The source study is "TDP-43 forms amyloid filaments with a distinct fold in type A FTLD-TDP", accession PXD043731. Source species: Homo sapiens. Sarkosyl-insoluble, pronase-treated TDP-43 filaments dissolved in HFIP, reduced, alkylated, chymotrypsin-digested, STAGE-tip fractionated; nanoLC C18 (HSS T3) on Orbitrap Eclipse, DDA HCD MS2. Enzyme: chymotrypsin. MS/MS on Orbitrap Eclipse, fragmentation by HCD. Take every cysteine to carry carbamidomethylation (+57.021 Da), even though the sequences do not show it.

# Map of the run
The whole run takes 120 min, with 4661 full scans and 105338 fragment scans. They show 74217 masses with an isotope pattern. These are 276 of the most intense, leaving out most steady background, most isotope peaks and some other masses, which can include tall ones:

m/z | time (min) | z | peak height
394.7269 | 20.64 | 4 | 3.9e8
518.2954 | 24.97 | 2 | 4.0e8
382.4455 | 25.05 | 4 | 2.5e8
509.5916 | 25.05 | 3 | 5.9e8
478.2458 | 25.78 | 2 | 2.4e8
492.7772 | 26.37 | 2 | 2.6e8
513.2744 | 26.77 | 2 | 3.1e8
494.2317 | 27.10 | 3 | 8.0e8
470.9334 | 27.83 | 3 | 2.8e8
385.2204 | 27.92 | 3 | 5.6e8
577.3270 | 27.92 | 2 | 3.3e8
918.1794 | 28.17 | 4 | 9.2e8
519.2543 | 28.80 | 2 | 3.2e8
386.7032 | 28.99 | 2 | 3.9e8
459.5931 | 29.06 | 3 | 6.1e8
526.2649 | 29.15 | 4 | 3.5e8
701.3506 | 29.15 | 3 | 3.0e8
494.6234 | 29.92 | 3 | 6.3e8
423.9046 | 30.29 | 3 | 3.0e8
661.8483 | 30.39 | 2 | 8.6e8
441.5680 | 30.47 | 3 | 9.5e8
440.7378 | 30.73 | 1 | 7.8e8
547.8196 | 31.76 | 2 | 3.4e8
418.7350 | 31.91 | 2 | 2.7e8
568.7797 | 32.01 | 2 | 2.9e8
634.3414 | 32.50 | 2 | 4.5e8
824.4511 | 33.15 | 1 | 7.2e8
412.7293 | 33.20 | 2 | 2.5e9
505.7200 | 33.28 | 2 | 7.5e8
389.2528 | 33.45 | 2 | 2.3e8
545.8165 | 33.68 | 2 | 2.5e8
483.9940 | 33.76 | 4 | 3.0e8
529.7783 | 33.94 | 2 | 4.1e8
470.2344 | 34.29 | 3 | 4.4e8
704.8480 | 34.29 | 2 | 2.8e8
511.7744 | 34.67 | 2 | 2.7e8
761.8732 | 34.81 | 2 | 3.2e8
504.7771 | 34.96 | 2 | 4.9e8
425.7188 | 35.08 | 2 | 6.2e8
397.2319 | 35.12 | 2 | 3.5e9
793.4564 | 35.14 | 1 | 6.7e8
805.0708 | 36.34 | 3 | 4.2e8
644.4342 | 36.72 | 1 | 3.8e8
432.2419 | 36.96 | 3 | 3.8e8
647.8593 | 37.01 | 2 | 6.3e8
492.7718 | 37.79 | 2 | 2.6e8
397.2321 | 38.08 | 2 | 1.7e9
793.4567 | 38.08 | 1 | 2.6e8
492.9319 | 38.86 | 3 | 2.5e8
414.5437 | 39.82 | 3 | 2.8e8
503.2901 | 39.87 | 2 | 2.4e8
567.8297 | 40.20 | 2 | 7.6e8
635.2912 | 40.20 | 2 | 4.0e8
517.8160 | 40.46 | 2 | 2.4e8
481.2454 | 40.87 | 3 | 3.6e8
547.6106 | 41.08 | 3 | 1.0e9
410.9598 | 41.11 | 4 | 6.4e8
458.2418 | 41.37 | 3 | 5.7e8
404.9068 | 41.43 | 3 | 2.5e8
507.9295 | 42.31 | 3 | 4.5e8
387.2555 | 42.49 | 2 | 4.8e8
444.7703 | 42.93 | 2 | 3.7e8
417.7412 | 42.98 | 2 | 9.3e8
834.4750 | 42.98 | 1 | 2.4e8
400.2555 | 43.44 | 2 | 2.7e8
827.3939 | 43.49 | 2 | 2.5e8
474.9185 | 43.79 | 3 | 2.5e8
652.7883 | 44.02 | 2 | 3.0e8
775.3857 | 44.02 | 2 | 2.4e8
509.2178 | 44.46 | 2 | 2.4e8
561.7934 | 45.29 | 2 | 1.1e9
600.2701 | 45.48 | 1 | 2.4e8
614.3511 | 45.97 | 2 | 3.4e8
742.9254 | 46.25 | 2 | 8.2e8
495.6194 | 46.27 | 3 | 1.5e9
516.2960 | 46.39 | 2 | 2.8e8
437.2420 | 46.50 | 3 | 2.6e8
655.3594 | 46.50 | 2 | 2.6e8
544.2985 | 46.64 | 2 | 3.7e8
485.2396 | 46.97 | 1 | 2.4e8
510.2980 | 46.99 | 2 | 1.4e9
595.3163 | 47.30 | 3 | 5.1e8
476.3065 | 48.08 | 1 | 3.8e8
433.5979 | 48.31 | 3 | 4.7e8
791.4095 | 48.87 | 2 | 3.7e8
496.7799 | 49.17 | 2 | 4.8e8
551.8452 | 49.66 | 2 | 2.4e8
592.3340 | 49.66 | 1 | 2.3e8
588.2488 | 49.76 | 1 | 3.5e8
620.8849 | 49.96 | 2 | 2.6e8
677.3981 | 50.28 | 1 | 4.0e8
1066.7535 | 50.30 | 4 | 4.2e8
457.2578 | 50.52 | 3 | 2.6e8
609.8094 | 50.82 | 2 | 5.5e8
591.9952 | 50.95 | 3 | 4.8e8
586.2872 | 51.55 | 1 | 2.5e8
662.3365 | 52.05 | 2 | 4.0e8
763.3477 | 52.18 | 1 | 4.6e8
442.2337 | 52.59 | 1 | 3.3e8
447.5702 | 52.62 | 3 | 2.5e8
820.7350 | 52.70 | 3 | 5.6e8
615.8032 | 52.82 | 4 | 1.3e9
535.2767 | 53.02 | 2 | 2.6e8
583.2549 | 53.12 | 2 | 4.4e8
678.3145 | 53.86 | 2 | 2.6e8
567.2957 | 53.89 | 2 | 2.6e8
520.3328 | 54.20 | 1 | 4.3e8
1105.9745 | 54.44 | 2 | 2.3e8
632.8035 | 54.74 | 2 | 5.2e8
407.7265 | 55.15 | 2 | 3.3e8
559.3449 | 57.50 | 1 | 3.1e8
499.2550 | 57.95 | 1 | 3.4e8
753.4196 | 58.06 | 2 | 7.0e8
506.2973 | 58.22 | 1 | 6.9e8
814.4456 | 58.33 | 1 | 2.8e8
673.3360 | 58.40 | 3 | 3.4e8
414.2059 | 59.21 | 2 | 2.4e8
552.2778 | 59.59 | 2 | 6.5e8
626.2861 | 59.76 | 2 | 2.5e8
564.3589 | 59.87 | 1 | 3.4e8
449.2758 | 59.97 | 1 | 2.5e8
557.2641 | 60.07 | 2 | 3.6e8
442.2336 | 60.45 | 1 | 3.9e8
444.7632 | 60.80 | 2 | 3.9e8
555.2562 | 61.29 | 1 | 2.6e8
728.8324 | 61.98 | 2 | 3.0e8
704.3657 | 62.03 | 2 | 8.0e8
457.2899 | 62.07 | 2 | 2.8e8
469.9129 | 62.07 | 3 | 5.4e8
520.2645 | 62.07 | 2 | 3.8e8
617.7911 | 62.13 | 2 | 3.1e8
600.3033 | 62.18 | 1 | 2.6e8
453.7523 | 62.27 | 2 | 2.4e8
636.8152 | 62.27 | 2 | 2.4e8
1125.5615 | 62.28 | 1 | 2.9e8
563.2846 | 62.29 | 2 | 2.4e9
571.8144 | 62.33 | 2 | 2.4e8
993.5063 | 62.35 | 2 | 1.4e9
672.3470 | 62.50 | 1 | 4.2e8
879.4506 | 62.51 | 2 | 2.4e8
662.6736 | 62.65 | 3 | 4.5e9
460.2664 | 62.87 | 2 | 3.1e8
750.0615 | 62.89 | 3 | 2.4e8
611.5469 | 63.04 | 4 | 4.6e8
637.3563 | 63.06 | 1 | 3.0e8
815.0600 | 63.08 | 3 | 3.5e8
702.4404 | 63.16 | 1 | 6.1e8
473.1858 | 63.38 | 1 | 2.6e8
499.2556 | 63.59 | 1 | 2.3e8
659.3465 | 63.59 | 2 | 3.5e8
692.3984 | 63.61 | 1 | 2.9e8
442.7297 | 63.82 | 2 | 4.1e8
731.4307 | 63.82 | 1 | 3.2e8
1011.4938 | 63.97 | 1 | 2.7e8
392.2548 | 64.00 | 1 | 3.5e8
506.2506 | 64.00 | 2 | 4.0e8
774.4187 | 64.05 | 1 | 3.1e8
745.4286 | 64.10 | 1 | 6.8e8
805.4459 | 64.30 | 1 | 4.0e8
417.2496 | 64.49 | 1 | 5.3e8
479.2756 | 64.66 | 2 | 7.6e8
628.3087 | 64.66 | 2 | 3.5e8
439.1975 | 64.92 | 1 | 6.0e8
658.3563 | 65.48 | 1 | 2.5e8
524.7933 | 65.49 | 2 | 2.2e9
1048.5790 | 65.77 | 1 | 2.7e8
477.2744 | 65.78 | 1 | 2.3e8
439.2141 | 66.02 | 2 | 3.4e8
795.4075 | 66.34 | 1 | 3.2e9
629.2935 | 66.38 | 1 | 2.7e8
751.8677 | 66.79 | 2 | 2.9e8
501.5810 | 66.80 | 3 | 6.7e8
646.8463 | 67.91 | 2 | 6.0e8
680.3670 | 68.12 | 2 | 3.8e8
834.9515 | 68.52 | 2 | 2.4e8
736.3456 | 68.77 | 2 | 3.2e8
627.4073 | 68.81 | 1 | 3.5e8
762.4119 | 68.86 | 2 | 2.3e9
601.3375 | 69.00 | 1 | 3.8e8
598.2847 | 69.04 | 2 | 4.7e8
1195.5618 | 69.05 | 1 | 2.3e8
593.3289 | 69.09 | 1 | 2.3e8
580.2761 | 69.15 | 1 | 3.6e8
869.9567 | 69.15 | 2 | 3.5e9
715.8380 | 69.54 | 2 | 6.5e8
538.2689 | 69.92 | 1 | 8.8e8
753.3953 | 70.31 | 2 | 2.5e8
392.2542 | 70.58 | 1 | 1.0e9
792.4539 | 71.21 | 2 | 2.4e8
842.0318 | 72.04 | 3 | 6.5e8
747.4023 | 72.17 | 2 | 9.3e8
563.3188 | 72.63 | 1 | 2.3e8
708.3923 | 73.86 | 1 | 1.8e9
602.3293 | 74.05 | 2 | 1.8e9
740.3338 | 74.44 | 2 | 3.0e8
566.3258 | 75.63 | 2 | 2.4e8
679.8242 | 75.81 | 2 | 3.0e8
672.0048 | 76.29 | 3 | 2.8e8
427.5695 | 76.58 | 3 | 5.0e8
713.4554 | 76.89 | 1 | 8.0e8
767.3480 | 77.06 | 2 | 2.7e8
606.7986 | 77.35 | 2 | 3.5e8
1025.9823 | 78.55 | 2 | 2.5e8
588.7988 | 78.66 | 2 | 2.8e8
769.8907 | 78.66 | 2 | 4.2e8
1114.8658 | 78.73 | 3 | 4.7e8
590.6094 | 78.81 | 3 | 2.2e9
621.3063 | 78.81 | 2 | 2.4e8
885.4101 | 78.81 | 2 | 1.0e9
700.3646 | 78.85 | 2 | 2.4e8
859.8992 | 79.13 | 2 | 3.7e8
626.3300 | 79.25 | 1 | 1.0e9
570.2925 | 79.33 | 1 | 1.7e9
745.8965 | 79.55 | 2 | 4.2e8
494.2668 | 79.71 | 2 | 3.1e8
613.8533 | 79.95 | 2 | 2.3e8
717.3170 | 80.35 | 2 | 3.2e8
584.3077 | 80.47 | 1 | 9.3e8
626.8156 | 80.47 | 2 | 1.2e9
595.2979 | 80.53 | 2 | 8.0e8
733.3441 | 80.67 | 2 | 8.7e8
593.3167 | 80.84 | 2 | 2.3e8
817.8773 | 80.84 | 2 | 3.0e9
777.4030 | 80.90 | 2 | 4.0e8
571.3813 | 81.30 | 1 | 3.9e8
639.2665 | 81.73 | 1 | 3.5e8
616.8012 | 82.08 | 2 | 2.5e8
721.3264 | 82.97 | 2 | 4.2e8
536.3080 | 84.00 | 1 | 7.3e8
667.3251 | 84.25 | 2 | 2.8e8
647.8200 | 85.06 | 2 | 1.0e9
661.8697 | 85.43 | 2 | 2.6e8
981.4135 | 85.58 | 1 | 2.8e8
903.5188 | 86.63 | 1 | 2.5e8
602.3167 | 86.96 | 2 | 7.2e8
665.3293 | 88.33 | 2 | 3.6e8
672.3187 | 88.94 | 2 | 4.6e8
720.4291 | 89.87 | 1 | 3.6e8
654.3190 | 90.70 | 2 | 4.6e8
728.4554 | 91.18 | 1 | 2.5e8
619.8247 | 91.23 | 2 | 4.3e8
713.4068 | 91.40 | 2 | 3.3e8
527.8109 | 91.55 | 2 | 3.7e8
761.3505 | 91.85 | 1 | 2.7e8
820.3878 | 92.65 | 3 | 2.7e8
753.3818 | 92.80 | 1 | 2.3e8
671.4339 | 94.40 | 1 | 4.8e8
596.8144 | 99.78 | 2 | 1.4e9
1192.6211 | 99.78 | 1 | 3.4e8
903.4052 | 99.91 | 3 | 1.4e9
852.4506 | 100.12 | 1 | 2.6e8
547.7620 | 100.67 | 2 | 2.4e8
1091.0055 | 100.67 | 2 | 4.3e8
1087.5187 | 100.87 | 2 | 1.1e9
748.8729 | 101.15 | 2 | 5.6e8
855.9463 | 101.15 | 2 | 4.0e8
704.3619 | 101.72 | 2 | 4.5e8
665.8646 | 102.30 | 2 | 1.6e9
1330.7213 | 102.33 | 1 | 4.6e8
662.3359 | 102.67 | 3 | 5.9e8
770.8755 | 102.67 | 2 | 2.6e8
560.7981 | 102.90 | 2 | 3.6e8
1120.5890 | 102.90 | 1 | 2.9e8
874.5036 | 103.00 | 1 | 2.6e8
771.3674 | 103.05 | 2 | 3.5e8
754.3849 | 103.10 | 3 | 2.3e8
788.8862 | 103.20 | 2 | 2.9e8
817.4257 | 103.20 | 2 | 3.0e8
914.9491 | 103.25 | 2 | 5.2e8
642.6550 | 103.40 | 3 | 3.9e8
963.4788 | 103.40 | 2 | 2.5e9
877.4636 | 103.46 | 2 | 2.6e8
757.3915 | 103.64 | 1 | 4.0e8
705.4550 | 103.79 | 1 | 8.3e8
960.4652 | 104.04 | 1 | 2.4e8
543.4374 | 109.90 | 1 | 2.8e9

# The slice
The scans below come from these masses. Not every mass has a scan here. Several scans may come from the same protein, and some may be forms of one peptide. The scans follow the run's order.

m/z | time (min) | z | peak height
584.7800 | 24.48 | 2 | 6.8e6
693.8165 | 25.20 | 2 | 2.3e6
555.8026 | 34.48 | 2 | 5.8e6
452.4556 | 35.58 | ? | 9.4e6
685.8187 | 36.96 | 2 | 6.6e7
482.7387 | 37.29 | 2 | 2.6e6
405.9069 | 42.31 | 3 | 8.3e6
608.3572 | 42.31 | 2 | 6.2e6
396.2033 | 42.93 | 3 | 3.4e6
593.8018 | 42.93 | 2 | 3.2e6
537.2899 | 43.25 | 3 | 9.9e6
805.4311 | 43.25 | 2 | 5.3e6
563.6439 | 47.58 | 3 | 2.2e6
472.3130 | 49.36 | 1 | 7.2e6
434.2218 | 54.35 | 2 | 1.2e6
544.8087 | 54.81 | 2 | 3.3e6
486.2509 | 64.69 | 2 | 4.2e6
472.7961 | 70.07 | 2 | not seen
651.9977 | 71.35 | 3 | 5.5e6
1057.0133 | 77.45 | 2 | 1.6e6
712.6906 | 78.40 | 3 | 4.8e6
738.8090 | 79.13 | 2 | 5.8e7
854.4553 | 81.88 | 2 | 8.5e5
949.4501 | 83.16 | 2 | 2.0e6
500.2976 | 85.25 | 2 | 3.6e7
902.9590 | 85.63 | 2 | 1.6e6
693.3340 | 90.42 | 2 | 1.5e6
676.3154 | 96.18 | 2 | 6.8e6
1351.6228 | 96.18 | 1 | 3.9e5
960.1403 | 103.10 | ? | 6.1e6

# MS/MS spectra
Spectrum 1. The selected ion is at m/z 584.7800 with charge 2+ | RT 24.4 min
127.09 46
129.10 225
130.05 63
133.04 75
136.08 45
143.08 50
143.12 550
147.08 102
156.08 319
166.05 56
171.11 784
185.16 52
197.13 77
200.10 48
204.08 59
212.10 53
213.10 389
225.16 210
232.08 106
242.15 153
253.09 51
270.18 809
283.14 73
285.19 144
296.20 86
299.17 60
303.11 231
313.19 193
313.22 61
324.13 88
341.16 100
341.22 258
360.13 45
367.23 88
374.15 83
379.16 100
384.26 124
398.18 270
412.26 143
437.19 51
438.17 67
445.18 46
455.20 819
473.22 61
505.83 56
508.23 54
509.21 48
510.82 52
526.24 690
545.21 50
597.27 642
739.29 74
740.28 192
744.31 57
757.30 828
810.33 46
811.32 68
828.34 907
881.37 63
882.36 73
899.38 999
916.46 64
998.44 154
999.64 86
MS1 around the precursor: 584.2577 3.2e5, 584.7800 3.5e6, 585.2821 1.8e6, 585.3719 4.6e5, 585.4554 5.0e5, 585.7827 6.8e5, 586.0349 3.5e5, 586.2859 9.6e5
ID: GLVAACAAGGQGH
Confidence: 0.99
From: Trifunctional enzyme subunit beta, mitochondrial (HADHB, P55084)
Ions assigned: y1 = 156.08, y2 = 213.10, y3 = 341.16, y4 = 398.18, y5 = 455.20, y6 = 526.24, y7 = 597.27, y8 = 757.30, y8^2 = 379.16, y9 = 828.34, y10 = 899.38, y11 = 998.44, b2 = 171.11, b3 = 270.18, b4 = 341.22, b5 = 412.26, y3-NH3 = 324.13, y5-NH3 = 438.17, y6-NH3 = 509.21, y8-NH3 = 740.28, y9-NH3 = 811.32, y10-NH3 = 882.36, a2 = 143.12, a4 = 313.22, a5 = 384.26, internal AA = 143.08, internal AAG = 200.10, internal AC-CO = 204.08, internal AC = 232.08, internal VAA = 242.15, internal AAC = 303.11, internal CAAG = 360.13, internal AACA = 374.15, immonium C(cam) = 133.04

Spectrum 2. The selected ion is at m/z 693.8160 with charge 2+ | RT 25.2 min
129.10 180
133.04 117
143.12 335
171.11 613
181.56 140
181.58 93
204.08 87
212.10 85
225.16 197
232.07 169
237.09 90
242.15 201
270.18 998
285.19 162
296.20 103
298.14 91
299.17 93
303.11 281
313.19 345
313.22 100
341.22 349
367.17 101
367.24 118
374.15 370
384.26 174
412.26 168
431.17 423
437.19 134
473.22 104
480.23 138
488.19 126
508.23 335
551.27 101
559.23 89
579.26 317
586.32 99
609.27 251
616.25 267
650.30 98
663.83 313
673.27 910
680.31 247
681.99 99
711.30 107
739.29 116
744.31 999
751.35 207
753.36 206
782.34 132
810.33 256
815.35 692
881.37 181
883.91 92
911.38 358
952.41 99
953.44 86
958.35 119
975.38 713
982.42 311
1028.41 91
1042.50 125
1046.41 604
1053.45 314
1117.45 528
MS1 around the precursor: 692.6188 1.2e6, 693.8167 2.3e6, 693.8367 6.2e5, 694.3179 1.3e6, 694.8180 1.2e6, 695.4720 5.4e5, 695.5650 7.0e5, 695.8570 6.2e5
Against scan 1, the neutral mass is about 218.07 Da heavier. The peaks in common include scan 1's b2, b3, b4 and b5. Shifted by that mass: scan 1's y1 to 374.15 (y3 here), y2 to 431.17 (y4 here), y3 to 559.23 (y5 here), y4 to 616.25 (y6 here), y5 to 673.27 (y7 here).
ID: GLVAACAAGGQGHAM[+15.9949]
Confidence: 0.99
From: Trifunctional enzyme subunit beta, mitochondrial (HADHB, P55084)
Ions assigned: y2 = 237.09, y3 = 374.15, y4 = 431.17, y5 = 559.23, y6 = 616.25, y7 = 673.27, y8 = 744.31, y9 = 815.35, y10 = 975.38, y10^2 = 488.19, y11 = 1046.41, y12 = 1117.45, b2 = 171.11, b3 = 270.18, b4 = 341.22, b5 = 412.26, y4-CH4SO = 367.17, y7-CH4SO = 609.27, y8-CH4SO = 680.31, y9-CH4SO = 751.35, y10-CH4SO = 911.38, y10-NH3 = 958.35, y11-CH4SO = 982.42, y12-CH4SO = 1053.45, a2 = 143.12, a4 = 313.22, a5 = 384.26, internal AC-CO = 204.08, internal AC = 232.07, internal VAA = 242.15, internal AAC = 303.11, immonium C(cam) = 133.04

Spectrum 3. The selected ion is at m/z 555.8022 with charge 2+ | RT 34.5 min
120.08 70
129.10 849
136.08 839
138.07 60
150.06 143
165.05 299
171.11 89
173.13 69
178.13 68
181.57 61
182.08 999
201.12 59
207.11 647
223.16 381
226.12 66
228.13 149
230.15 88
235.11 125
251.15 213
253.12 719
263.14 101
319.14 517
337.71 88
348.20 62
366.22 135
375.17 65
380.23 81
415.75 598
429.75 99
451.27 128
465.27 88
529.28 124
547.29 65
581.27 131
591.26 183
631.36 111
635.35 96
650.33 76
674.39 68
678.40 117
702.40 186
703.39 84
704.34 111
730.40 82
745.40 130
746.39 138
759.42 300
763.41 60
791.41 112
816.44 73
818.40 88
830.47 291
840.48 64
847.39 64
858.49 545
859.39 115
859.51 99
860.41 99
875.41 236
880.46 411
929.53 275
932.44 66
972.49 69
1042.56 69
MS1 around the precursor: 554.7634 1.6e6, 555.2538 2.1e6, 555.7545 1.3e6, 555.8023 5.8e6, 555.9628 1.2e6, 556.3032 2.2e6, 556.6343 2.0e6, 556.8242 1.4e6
ID: KKCTIAGVAY
Confidence: 0.99
From: Phospholipid-transporting ATPase IA (ATP8A1, Q9Y2Q0)
Ions assigned: y1 = 182.08, y2 = 253.12, b5 = 631.36, b6 = 702.40, b7 = 759.42, b8 = 858.49, b8^2 = 429.75, b9 = 929.53, b9^2 = 465.27, y2-H2O = 235.11, b8-H2O = 840.48, p-NH3^2 = 547.29, internal AGV = 228.13, internal CTI = 375.17, immonium Y = 136.08

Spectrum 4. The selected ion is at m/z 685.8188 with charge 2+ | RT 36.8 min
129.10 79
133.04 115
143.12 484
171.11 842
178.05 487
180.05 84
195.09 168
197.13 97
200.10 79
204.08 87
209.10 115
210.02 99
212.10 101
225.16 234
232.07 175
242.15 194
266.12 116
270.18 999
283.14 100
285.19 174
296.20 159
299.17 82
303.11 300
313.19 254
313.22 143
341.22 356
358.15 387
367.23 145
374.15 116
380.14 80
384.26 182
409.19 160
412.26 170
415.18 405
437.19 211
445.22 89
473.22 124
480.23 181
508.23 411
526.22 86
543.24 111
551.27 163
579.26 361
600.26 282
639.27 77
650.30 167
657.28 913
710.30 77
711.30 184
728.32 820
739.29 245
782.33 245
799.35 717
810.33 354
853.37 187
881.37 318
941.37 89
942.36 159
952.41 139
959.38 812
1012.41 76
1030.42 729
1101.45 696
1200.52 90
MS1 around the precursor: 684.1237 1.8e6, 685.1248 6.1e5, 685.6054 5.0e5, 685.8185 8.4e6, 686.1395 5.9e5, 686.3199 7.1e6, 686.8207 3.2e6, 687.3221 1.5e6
Compared with scan 2, the neutral mass is about 15.99 Da lighter. Recurring here: that scan's b2, b3, b4 and b5. Moved by the same mass: scan 2's y3 to 358.15, y4 to 415.18, y5 to 543.24, y6 to 600.26, y7 to 657.28.
ID: GLVAACAAGGQGHAM
Confidence: 0.99
From: Trifunctional enzyme subunit beta, mitochondrial (HADHB, P55084)
Ions assigned: y3 = 358.15, y4 = 415.18, y5 = 543.24, y6 = 600.26, y7 = 657.28, y8 = 728.32, y9 = 799.35, y10 = 959.38, y11 = 1030.42, y12 = 1101.45, y13 = 1200.52, b2 = 171.11, b3 = 270.18, b4 = 341.22, b5 = 412.26, y10-NH3 = 942.36, a2 = 143.12, a4 = 313.22, a5 = 384.26, internal GH = 195.09, internal AAG = 200.10, internal AC-CO = 204.08, internal HA = 209.10, internal AC = 232.07, internal VAA = 242.15, internal GHA = 266.12, internal AAC = 303.11, internal AACA = 374.15, immonium C(cam) = 133.04

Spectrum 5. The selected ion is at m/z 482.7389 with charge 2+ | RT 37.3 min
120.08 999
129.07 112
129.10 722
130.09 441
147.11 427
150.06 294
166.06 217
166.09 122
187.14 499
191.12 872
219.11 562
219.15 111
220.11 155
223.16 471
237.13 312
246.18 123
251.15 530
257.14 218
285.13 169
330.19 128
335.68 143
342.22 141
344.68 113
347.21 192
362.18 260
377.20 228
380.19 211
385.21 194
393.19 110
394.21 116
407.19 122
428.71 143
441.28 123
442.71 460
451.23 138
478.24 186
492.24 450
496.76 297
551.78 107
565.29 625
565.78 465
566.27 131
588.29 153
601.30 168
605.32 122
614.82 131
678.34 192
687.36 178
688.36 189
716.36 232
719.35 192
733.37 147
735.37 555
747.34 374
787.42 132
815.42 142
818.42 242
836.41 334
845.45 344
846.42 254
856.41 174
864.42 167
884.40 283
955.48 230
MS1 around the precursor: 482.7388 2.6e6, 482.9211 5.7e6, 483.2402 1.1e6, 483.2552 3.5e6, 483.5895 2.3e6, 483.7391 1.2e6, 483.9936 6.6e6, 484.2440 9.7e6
ID: GATGCRLVM
Confidence: 0.99
From: Trifunctional enzyme subunit beta, mitochondrial (HADHB, P55084)
Ions assigned: y1 = 150.06, y5 = 678.34, y6 = 735.37, y7 = 836.41, b2 = 129.07, b7 = 716.36, b8 = 815.42, y4-NH3^2 = 251.15, y7-H2O = 818.42, a7 = 688.36, a8 = 787.42

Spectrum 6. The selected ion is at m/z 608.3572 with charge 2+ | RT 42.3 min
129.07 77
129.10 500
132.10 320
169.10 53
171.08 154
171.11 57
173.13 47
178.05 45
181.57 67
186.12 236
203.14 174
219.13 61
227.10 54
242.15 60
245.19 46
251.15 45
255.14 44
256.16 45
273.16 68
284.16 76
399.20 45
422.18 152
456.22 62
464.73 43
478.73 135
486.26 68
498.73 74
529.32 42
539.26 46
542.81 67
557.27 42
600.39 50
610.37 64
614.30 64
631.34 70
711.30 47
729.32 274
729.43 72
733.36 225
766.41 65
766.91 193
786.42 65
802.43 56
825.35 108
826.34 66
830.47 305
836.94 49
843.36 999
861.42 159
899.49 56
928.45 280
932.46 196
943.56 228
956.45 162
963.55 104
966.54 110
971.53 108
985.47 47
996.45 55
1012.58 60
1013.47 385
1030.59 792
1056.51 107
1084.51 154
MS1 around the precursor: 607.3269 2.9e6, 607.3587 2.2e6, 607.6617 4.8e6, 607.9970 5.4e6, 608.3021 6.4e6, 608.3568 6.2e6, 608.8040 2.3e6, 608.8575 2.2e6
ID: GKSLTERAQLL
Confidence: 0.99
From: Phospholipid-transporting ATPase IA (ATP8A1, Q9Y2Q0)
Ions assigned: y1 = 132.10, y2 = 245.19, y5 = 600.39, y6 = 729.43, y7 = 830.47, y8 = 943.56, y9 = 1030.59, b2 = 186.12, b3 = 273.16, b9 = 971.53, b9^2 = 486.26, b10^2 = 542.81, y9-H2O = 1012.58, b2-NH3 = 169.10, b3-H2O = 255.14
Likely interfering peptide: ERAEAGDNLGAL/2 at m/z 608.30, with y2 = 203.14, b5 = 557.27, b7 = 729.32, b8 = 843.36, b9 = 956.45, b10 = 1013.47, b11 = 1084.51

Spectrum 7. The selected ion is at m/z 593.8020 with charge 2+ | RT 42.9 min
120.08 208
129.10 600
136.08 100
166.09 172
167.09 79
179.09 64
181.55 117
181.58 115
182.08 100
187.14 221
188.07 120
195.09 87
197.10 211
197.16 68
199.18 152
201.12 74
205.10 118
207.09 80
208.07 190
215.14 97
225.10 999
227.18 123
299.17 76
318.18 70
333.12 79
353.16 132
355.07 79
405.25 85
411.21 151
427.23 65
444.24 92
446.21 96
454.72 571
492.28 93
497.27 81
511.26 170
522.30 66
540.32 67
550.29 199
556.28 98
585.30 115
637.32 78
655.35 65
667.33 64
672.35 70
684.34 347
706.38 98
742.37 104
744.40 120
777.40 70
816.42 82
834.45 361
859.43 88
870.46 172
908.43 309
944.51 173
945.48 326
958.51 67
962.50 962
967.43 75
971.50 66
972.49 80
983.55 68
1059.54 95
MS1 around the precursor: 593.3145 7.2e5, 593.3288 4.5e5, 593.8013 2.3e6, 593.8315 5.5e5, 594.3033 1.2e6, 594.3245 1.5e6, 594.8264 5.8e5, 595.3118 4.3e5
ID: SHQQRVGDLF
Confidence: 0.99
From: Breakpoint cluster region protein (BCR, P11274)
Ions assigned: y1 = 166.09, y5 = 550.29, y6 = 706.38, y7 = 834.45, y8 = 962.50, b2 = 225.10, b3 = 353.16, b5 = 637.32, b8 = 908.43, b8^2 = 454.72, b9^2 = 511.26, y8-NH3 = 945.48, b2-H2O = 207.09, b8-NH3^2 = 446.21, a2 = 197.10, immonium F = 120.08

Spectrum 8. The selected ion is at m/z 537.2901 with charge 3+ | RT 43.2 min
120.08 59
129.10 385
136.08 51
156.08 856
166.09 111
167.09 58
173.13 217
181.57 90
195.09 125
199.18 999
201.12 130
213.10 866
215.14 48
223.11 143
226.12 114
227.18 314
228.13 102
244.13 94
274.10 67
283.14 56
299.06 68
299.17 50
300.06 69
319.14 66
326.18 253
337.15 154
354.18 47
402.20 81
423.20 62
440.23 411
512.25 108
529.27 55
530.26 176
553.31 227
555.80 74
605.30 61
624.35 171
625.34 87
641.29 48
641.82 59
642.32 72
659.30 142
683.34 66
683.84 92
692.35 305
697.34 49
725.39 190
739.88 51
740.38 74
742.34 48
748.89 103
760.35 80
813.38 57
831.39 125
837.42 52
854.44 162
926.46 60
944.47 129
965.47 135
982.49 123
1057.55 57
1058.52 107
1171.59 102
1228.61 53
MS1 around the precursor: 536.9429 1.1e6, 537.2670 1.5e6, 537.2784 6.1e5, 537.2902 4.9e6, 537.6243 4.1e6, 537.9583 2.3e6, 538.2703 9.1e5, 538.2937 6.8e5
ID: ILTGDKQETAINIGH
Confidence: 0.99
From: Phospholipid-transporting ATPase IA (ATP8A1, Q9Y2Q0)
Ions assigned: y1 = 156.08, y2 = 213.10, y3 = 326.18, y4 = 440.23, y5 = 553.31, y6 = 624.35, y7 = 725.39, y8 = 854.44, y9 = 982.49, y10^2 = 555.80, y12^2 = 641.82, y13^2 = 692.35, y14^2 = 748.89, b2 = 227.18, b10 = 1057.55, y2-H2O = 195.09, y4-NH3 = 423.20, y9-NH3 = 965.47, y13-H2O^2 = 683.34, y13-NH3^2 = 683.84, y14-H2O^2 = 739.88, a2 = 199.18, internal LT = 215.14, internal IN = 228.13, internal DK = 244.13, internal TGD = 274.10, internal AIN = 299.17, internal TGDK = 402.20, y12^2 13C = 642.32, y14-H2O^2 13C = 740.38

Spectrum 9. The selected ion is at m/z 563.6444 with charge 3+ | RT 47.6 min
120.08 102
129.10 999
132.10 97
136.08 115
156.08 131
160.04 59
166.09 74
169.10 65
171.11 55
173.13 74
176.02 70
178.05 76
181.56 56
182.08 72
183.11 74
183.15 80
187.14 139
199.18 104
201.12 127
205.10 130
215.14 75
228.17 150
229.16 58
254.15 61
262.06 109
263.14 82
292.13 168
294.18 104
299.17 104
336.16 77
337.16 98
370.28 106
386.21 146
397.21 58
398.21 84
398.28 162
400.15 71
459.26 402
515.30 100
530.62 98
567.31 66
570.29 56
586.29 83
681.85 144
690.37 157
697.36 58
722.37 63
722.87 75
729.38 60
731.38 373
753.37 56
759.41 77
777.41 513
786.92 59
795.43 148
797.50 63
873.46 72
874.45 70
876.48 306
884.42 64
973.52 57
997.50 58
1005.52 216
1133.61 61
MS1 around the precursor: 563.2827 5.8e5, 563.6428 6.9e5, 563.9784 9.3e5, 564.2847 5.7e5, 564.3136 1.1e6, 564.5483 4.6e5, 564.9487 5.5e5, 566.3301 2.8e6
ID: VKVNDKEVSDRISSL
Confidence: 0.99
From: Breakpoint cluster region protein (BCR, P11274)
Ions assigned: y1 = 132.10, y7 = 777.41, y8 = 876.48, y9 = 1005.52, y10 = 1133.61, y10^2 = 567.31, y12^2 = 681.85, y13^2 = 731.38, y14^2 = 795.43, y14^3 = 530.62, b2 = 228.17, y2-H2O = 201.12, y13-H2O^2 = 722.37, y13-NH3^2 = 722.87, y14-NH3^2 = 786.92

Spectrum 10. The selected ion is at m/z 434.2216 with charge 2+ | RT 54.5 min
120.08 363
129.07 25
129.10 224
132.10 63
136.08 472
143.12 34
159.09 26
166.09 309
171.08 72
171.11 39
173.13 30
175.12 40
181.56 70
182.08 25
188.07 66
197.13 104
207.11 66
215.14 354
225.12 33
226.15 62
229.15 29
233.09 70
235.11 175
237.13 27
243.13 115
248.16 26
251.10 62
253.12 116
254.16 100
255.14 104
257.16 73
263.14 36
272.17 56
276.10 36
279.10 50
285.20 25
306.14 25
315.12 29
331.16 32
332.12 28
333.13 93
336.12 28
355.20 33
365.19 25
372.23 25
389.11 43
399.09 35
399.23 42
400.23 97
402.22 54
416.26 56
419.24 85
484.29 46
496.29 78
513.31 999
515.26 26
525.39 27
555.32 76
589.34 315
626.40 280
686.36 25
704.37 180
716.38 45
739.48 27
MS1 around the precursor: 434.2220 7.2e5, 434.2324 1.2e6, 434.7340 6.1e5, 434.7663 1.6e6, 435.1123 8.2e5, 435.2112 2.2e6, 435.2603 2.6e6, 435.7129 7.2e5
ID: YDGLFPR
Confidence: 0.99
From: Breakpoint cluster region protein (BCR, P11274)
Ions assigned: y1 = 175.12, y2 = 272.17, y3 = 419.24, y5 = 589.34, y6 = 704.37, b2 = 279.10, b3 = 336.12, y2-H2O = 254.16, y2-NH3 = 255.14, y6-H2O = 686.36, a2 = 251.10, immonium F = 120.08, immonium Y = 136.08

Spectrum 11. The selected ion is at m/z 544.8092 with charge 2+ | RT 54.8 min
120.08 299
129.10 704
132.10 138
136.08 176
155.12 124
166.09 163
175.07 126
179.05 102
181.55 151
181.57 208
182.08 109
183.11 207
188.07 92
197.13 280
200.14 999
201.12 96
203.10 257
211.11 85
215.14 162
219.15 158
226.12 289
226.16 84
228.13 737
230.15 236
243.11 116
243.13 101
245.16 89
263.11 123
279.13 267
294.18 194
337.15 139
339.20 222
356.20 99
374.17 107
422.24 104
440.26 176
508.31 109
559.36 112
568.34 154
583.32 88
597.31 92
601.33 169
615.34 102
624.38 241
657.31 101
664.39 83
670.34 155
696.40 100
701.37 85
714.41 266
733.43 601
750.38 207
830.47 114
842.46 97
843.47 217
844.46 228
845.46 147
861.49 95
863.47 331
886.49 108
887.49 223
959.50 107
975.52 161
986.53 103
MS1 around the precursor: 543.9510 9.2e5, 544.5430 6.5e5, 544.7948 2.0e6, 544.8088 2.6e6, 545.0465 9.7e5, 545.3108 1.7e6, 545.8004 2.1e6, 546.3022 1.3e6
ID: INQPQLTKF
Confidence: 0.99
From: Phospholipid-transporting ATPase IA (ATP8A1, Q9Y2Q0)
Ions assigned: y1 = 166.09, y2 = 294.18, y4 = 508.31, y6 = 733.43, y7 = 861.49, y8 = 975.52, b2 = 228.13, b3 = 356.20, y7-H2O = 843.47, y7-NH3 = 844.46, y7-H2O^2 = 422.24, b2-NH3 = 211.11, a2 = 200.14, internal PQL = 339.20, internal PQLTK = 568.34, immonium F = 120.08

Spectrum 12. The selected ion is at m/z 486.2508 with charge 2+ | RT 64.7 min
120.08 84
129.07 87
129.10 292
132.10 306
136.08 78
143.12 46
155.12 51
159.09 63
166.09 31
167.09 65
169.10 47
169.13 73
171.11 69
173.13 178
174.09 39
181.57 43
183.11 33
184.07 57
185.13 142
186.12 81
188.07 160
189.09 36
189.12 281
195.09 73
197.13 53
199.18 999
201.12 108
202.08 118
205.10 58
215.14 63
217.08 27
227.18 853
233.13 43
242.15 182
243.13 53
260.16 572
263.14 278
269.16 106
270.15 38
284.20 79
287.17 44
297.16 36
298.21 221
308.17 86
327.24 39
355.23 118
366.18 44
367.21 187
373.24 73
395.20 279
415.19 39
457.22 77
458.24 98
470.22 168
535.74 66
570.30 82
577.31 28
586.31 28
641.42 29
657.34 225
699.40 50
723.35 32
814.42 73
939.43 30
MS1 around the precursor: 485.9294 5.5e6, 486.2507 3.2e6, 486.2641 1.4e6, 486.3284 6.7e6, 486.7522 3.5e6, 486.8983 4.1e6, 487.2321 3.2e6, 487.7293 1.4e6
ID: GGSLSLGHPF
Confidence: 0.90
From: Trifunctional enzyme subunit beta, mitochondrial (HADHB, P55084)
Ions assigned: y1 = 166.09, y2 = 263.14, y4 = 457.22, y5 = 570.30, y6 = 657.34, b3 = 202.08, b3-H2O = 184.07, b4-H2O = 297.16, a3 = 174.09, immonium F = 120.08

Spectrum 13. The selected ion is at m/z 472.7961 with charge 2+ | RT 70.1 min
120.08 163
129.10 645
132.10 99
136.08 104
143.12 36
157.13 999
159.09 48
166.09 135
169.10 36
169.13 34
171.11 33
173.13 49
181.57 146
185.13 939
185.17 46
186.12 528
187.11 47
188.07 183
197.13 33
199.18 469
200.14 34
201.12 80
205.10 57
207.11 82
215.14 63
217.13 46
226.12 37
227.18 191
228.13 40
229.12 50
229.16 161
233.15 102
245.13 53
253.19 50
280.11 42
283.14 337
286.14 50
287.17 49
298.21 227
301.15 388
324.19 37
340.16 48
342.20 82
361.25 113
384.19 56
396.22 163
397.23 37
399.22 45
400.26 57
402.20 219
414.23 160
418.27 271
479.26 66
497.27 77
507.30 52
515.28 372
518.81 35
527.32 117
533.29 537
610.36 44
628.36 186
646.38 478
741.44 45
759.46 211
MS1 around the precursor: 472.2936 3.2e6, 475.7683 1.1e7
ID: ALIIDGKTL via the M+1 peak
Confidence: 0.99
From: Phospholipid-transporting ATPase IA (ATP8A1, Q9Y2Q0)
Ions assigned: y1 = 132.10, y2 = 233.15, y3 = 361.25, y4 = 418.27, y5 = 533.29, y6 = 646.38, y7 = 759.46, b2 = 185.13, b3 = 298.21, y2-H2O = 215.14, y4-H2O = 400.26, y4-NH3^2 = 201.12, y5-H2O = 515.28, y6-H2O = 628.36, a2 = 157.13, internal GK = 186.12, internal LI-CO = 199.18, internal LI = 227.18, internal ID = 229.12, internal IDG = 286.14, internal GKT = 287.17, internal DGK = 301.15, internal IID = 342.20, internal DGKT = 402.20, internal IDGK = 414.23

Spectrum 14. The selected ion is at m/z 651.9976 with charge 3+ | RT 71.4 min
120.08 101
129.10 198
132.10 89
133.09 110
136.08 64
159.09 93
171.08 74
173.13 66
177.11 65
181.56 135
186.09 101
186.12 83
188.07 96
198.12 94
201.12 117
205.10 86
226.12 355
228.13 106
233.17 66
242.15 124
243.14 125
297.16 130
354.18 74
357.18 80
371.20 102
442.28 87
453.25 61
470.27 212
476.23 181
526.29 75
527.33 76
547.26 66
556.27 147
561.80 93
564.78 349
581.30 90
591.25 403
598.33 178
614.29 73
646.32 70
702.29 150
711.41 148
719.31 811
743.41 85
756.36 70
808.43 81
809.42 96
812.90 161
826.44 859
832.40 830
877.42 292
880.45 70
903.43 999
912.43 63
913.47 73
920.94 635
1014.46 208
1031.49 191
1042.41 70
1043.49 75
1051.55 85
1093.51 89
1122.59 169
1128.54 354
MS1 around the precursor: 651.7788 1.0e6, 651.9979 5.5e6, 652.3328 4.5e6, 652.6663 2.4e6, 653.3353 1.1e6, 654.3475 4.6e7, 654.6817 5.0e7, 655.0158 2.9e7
ID: GKGQVQLDPQALQDRDW
Confidence: 0.98
From: Breakpoint cluster region protein (BCR, P11274)
Ions assigned: y1 = 205.10, y3 = 476.23, y4 = 591.25, y5 = 719.31, y6 = 832.40, y7 = 903.43, y8 = 1031.49, y9 = 1128.54, y9^2 = 564.78, b2 = 186.12, b4 = 371.20, b5 = 470.27, b6 = 598.33, b7 = 711.41, b8 = 826.44, b10 = 1051.55, b11 = 1122.59, b11^2 = 561.80, y5-NH3 = 702.29, y8-NH3 = 1014.46, y9-NH3^2 = 556.27, b3-NH3 = 226.12, b4-NH3 = 354.18, b5-NH3 = 453.25, b6-NH3 = 581.30, b8-H2O = 808.43, b8-NH3 = 809.42, a5 = 442.28, p-NH3^3 = 646.32, internal GQ = 186.09, internal QV = 228.13, internal QL = 242.15, internal PQA = 297.16, internal QLD = 357.18, immonium W = 159.09

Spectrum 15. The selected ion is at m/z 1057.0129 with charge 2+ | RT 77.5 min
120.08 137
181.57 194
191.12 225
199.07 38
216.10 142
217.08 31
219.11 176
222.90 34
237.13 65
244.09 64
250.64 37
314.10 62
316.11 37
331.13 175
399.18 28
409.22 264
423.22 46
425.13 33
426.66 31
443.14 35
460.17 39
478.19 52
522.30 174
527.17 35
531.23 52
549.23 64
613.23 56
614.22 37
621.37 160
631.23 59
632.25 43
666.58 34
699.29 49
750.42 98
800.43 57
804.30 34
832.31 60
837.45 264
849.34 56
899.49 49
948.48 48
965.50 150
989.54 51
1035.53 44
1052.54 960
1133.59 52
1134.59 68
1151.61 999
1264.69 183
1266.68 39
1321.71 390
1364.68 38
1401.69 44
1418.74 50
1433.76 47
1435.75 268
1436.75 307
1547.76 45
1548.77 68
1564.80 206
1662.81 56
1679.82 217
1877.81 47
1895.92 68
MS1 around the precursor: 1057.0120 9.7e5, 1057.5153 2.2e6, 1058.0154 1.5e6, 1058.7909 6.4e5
ID: AFSQDENGIVSQSEVIRAY
Confidence: 0.99
From: Phospholipid-transporting ATPase IA (ATP8A1, Q9Y2Q0)
Ions assigned: y3 = 409.22, y4 = 522.30, y5 = 621.37, y6 = 750.42, y7 = 837.45, y8 = 965.50, y9 = 1052.54, y10 = 1151.61, y11 = 1264.69, y12 = 1321.71, y13 = 1435.75, y14 = 1564.80, y15 = 1679.82, b2 = 219.11, b5 = 549.23, b8 = 849.34, y8-NH3 = 948.48, y10-H2O = 1133.59, y10-NH3 = 1134.59, y13-NH3 = 1418.74, y14-NH3 = 1547.76, y15-NH3 = 1662.81, b8-NH3 = 832.31, a2 = 191.12, internal SE-H2O = 199.07, internal SQ = 216.10, internal SE = 217.08, internal QD = 244.09, internal SQD = 331.13, internal FSQD = 478.19, immonium F = 120.08, y13 13C = 1436.75, y14-NH3 13C = 1548.77

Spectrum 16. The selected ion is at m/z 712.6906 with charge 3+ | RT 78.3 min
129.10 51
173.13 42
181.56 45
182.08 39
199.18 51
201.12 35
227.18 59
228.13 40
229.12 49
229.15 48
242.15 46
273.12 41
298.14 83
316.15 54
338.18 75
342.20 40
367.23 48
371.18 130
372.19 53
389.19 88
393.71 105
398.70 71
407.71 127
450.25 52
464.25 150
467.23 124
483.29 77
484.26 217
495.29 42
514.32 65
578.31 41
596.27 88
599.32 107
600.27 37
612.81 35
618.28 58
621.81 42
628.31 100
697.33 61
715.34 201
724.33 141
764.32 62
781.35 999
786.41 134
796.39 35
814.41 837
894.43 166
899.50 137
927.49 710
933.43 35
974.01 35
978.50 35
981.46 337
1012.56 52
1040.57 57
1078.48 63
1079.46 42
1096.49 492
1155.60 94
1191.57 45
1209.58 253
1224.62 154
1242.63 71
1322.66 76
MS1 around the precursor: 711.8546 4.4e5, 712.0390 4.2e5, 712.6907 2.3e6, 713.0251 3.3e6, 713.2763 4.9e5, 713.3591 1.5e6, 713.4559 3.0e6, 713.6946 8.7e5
ID: TGRTPDSVIIDSLGQEERY
Confidence: 0.99
From: Phospholipid-transporting ATPase IA (ATP8A1, Q9Y2Q0)
Ions assigned: y1 = 182.08, y2 = 338.18, y3 = 467.23, y4 = 596.27, y5 = 724.33, y6 = 781.35, y7 = 894.43, y8 = 981.46, y9 = 1096.49, y10 = 1209.58, y11 = 1322.66, b6 = 628.31, b7 = 715.34, b8 = 814.41, b8^2 = 407.71, b9 = 927.49, b9^2 = 464.25, b10 = 1040.57, b11 = 1155.60, b11^2 = 578.31, b12 = 1242.63, y6-NH3 = 764.32, y9-H2O = 1078.48, y9-NH3 = 1079.46, y10-H2O = 1191.57, b7-H2O = 697.33, b8-H2O = 796.39, b8-H2O^2 = 398.70, b12-H2O = 1224.62, b12-H2O^2 = 612.81, a8 = 786.41, a9 = 899.50, internal SL-CO = 173.13, internal II-CO = 199.18, internal SL = 201.12, internal II = 227.18, internal ID = 229.12, internal IDS-H2O = 298.14, internal IDS = 316.15, internal IID = 342.20

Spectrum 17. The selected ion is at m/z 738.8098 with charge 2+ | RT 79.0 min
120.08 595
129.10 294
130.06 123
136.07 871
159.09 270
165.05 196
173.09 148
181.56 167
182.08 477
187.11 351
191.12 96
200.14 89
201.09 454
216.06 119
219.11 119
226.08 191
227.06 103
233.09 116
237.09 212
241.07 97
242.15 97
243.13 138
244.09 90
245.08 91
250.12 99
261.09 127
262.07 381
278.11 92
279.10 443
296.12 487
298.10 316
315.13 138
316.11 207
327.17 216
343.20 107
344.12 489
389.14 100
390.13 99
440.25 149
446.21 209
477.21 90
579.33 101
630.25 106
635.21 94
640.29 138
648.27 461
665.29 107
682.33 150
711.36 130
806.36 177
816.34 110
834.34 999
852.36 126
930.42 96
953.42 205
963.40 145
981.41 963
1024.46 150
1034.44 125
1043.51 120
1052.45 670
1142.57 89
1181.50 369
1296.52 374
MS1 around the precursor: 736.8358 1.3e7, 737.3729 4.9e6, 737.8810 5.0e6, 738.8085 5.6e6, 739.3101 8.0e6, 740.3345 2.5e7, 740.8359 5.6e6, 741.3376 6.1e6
ID: KAMDSDWFAENY
Confidence: 0.99
From: Trifunctional enzyme subunit beta, mitochondrial (HADHB, P55084)
Ions assigned: y1 = 182.08, y2 = 296.12, b2 = 200.14, b4 = 446.21, b6 = 648.27, b7 = 834.34, b8 = 981.41, b9 = 1052.45, b10 = 1181.50, y2-H2O = 278.11, y2-NH3 = 279.10, b6-H2O = 630.25, b7-H2O = 816.34, b8-H2O = 963.40, b9-H2O = 1034.44, a8 = 953.42, a9 = 1024.46, internal AE-CO = 173.09, internal FA-CO = 191.12, internal AE = 201.09, internal FA = 219.11, internal EN-H2O = 226.08, internal EN = 244.09, internal AEN = 315.13, internal SDW = 389.14, immonium F = 120.08, immonium Y = 136.07, immonium W = 159.09

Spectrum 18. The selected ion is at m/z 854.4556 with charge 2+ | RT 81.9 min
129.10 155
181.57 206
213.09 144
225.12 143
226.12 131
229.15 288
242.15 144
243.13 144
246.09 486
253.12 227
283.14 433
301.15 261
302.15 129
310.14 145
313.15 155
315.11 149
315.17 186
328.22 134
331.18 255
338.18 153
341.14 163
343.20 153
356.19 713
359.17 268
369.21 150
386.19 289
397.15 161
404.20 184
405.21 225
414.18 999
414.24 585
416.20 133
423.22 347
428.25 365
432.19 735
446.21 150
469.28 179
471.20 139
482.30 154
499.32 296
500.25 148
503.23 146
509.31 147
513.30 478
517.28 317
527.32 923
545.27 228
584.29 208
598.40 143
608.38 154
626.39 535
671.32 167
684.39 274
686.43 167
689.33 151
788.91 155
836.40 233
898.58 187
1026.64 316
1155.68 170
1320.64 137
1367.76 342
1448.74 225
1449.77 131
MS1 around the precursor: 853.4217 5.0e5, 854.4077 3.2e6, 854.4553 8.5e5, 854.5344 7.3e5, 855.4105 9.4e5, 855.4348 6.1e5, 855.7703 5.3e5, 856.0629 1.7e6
ID: [-17.0265]-QAASPDEGALVRAAKQL
Confidence: 0.99
From: Phospholipid-transporting ATPase IA (ATP8A1, Q9Y2Q0)
Ions assigned: y6 = 686.43, y8 = 898.58, y10 = 1026.64, y11 = 1155.68, y13 = 1367.76, y13^2 = 684.39, b4 = 341.14, b14 = 1320.64, b15 = 1448.74, b16^2 = 788.91, y2-H2O = 242.15, y2-NH3 = 243.13, y5-NH3 = 513.30, a3 = 226.12, a4 = 313.15

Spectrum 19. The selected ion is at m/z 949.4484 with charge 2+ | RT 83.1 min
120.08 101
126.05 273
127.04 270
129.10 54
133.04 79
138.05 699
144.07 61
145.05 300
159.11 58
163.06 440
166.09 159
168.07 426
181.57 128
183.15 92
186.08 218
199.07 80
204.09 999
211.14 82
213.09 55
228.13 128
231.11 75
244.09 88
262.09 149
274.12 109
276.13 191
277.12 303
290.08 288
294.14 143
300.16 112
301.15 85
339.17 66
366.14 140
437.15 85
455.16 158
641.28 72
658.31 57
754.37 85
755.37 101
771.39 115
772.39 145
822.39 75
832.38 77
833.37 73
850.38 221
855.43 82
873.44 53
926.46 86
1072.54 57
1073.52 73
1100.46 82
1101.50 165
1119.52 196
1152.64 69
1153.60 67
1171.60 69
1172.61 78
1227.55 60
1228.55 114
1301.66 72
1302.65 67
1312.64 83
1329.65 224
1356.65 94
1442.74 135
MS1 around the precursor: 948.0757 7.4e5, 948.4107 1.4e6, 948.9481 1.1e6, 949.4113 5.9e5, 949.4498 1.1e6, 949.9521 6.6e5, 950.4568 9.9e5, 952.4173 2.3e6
ID: ENLQNNHPTAPIICEF via the M+1 peak
Confidence: 0.90
From: Phospholipid-transporting ATPase IA (ATP8A1, Q9Y2Q0)
Ions assigned: y1 = 166.09, y3 = 455.16, b2 = 244.09, b7 = 850.38, b10 = 1119.52, b12 = 1329.65, b13 = 1442.74, y2-H2O = 277.12, y3-H2O = 437.15, b3-H2O = 339.17, b7-H2O = 832.38, b10-H2O = 1101.50, b12-NH3 = 1312.64, a7 = 822.39, a12 = 1301.66, immonium F = 120.08, immonium C(cam) = 133.04

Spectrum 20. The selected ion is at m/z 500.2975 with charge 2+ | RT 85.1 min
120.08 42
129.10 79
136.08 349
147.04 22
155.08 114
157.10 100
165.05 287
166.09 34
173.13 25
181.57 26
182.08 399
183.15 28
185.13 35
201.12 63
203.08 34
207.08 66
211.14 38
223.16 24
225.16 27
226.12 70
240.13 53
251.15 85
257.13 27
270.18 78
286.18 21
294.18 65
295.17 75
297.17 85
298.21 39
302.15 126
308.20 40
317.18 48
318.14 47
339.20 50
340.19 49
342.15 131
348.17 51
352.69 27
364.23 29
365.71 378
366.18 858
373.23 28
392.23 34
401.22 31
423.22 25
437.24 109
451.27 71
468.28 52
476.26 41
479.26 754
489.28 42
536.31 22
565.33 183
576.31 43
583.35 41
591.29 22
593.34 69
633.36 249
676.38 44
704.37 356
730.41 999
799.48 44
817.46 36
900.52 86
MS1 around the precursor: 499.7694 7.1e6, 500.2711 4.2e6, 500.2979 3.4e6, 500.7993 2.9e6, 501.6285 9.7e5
ID: VGLPPLEKF
Confidence: 0.99
From: Trifunctional enzyme subunit beta, mitochondrial (HADHB, P55084)
Ions assigned: y1 = 166.09, y2 = 294.18, y3 = 423.22, y4 = 536.31, y5 = 633.36, y5^2 = 317.18, y6 = 730.41, y6^2 = 365.71, y8 = 900.52, b2 = 157.10, b3 = 270.18, a2 = 129.10, internal LPP = 308.20, internal PLE = 340.19, internal PPLE = 437.24, internal PLEK = 468.28, internal PPLEK = 565.33, immonium F = 120.08

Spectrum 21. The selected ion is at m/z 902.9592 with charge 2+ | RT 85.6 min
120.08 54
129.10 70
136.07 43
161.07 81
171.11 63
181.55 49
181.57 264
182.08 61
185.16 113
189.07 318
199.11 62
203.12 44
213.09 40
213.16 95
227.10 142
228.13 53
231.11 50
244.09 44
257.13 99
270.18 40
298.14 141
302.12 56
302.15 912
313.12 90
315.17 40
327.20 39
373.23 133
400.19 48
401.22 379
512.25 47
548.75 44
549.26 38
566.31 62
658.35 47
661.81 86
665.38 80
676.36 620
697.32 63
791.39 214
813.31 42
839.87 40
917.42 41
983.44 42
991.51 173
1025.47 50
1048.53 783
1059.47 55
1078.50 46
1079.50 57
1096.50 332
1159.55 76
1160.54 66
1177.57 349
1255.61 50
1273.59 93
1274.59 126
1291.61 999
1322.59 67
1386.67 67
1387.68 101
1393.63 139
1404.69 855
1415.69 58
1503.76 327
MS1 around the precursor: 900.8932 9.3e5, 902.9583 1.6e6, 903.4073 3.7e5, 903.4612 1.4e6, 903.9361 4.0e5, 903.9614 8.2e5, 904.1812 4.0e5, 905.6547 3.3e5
ID: GMIVINEGSLDGTRETL
Confidence: 0.99
From: Phospholipid-transporting ATPase IA (ATP8A1, Q9Y2Q0)
Ions assigned: y6 = 676.36, y7 = 791.39, y9 = 991.51, y10 = 1048.53, y11 = 1177.57, y12 = 1291.61, y13 = 1404.69, y14 = 1503.76, b2 = 189.07, b3 = 302.15, b4 = 401.22, y6-H2O = 658.35, y11-H2O = 1159.55, y11-NH3 = 1160.54, y12-H2O = 1273.59, y12-NH3 = 1274.59, a2 = 161.07, a4 = 373.23, internal IV-CO = 185.16, internal IV = 213.16, internal IN = 228.13, internal NE = 244.09, internal VIN = 327.20

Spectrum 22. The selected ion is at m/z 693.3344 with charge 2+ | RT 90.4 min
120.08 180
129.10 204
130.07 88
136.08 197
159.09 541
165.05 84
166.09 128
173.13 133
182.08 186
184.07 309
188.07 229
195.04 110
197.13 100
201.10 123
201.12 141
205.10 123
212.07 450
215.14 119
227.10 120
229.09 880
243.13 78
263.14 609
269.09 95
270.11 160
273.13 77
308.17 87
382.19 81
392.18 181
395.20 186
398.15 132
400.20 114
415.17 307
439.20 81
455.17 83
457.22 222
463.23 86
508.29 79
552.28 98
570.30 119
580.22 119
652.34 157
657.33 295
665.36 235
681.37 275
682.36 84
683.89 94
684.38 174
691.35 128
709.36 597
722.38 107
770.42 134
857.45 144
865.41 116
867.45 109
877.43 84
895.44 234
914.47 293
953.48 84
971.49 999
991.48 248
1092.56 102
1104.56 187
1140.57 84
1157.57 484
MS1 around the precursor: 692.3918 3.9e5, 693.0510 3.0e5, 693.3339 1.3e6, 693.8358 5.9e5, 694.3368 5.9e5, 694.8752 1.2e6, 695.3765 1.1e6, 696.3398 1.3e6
Against scan 12, the neutral mass is about 414.17 Da heavier. Shared peaks include scan 12's y1, y2, y4, y5 and y6.
ID: NNWGGSLSLGHPF
Confidence: 0.99
From: Trifunctional enzyme subunit beta, mitochondrial (HADHB, P55084)
Ions assigned: y1 = 166.09, y2 = 263.14, y3 = 400.20, y4 = 457.22, y5 = 570.30, y6 = 657.33, y7 = 770.42, y8 = 857.45, y9 = 914.47, y10 = 971.49, y11 = 1157.57, b2 = 229.09, b3 = 415.17, y10-H2O = 953.48, b2-NH3 = 212.07, b3-NH3 = 398.15, b4-NH3 = 455.17, a2 = 201.10, internal SL-CO = 173.13, internal SL = 201.12, internal LGH = 308.17, internal SLGH = 395.20, immonium F = 120.08, immonium W = 159.09

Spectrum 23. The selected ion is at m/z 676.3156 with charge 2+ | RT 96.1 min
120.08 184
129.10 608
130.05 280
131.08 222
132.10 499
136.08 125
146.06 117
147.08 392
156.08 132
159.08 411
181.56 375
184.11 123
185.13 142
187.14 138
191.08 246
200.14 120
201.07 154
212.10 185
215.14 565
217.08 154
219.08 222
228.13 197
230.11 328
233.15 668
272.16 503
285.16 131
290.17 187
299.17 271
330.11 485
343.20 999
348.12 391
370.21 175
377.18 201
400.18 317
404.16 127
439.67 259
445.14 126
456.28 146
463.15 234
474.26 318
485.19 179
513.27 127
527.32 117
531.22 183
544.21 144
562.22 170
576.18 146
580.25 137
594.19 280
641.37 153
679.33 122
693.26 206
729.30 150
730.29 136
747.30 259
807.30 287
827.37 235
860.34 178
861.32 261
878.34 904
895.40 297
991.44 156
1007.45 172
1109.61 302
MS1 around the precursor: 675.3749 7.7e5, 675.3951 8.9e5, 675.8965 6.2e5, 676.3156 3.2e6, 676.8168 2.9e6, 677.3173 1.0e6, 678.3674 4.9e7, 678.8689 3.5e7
ID: MSEMDVNAIAGTL
Confidence: 0.99
From: Breakpoint cluster region protein (BCR, P11274)
Ions assigned: y1 = 132.10, y2 = 233.15, y3 = 290.17, b2 = 219.08, b3 = 348.12, b5 = 594.19, b6 = 693.26, b7 = 807.30, b8 = 878.34, b9 = 991.44, y2-H2O = 215.14, y3-H2O = 272.16, y4-H2O = 343.20, y5-H2O = 456.28, y6-H2O = 527.32, y7-H2O = 641.37, b2-H2O = 201.07, b3-H2O = 330.11, b5-H2O = 576.18, b8-NH3 = 861.32, a2 = 191.08, internal GT-CO = 131.08, internal GT = 159.08, internal AI = 185.13, internal AGT-H2O = 212.10, internal SE = 217.08, internal AGT = 230.11, internal VNA = 285.16, internal NAI = 299.17, internal NAIA = 370.21, internal DVNA = 400.18, internal SEMD = 463.15

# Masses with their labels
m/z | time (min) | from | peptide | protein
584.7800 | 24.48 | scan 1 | GLVAACAAGGQGH | HADHB
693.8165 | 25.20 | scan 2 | GLVAACAAGGQGHAM[+15.9949] | HADHB
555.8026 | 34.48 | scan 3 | KKCTIAGVAY | ATP8A1
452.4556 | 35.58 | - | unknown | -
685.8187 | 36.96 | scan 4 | GLVAACAAGGQGHAM | HADHB
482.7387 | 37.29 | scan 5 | GATGCRLVM | HADHB
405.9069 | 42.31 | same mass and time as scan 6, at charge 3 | GKSLTERAQLL | ATP8A1
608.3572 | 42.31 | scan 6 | GKSLTERAQLL | ATP8A1
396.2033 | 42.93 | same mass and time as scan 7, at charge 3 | SHQQRVGDLF | BCR
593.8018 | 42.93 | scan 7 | SHQQRVGDLF | BCR
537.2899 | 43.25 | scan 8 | ILTGDKQETAINIGH | ATP8A1
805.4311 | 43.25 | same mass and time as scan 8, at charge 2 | ILTGDKQETAINIGH | ATP8A1
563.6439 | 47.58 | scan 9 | VKVNDKEVSDRISSL | BCR
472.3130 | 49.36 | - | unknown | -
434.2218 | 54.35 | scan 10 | YDGLFPR | BCR
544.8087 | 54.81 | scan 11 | INQPQLTKF | ATP8A1
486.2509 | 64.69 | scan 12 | GGSLSLGHPF | HADHB
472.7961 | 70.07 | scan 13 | ALIIDGKTL via the M+1 peak | ATP8A1
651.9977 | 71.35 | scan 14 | GKGQVQLDPQALQDRDW | BCR
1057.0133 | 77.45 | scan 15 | AFSQDENGIVSQSEVIRAY | ATP8A1
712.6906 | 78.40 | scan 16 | TGRTPDSVIIDSLGQEERY | ATP8A1
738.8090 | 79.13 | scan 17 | KAMDSDWFAENY | HADHB
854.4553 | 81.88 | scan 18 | [-17.0265]-QAASPDEGALVRAAKQL | ATP8A1
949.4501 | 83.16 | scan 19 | ENLQNNHPTAPIICEF via the M+1 peak | ATP8A1
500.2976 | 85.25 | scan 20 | VGLPPLEKF | HADHB
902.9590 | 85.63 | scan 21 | GMIVINEGSLDGTRETL | ATP8A1
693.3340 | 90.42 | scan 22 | NNWGGSLSLGHPF | HADHB
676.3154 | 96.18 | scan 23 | MSEMDVNAIAGTL | BCR
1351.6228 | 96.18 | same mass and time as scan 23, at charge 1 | MSEMDVNAIAGTL | BCR
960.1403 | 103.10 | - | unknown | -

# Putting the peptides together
- Scans 1, 2, 4, 5, 12, 17, 20 and 22: 7 peptides of Trifunctional enzyme subunit beta, mitochondrial (HADHB, P55084). These scans cover residues 391-402, 409-439 and 453-467 of its 474 residues.
- Scans 3, 6, 8, 11, 13, 15, 16, 18, 19 and 21: 10 peptides of Phospholipid-transporting ATPase IA (ATP8A1, Q9Y2Q0). These scans cover residues 41-49, 422-431, 465-480, 502-518, 523-541, 683-697, 707-723, 741-749, 1100-1110 and 1136-1154 of its 1164 residues.
- Scans 7, 9, 10, 14 and 23: 5 peptides of Breakpoint cluster region protein (BCR, P11274). These scans cover residues 189-203, 561-567, 572-581, 999-1015 and 1116-1128 of its 1271 residues.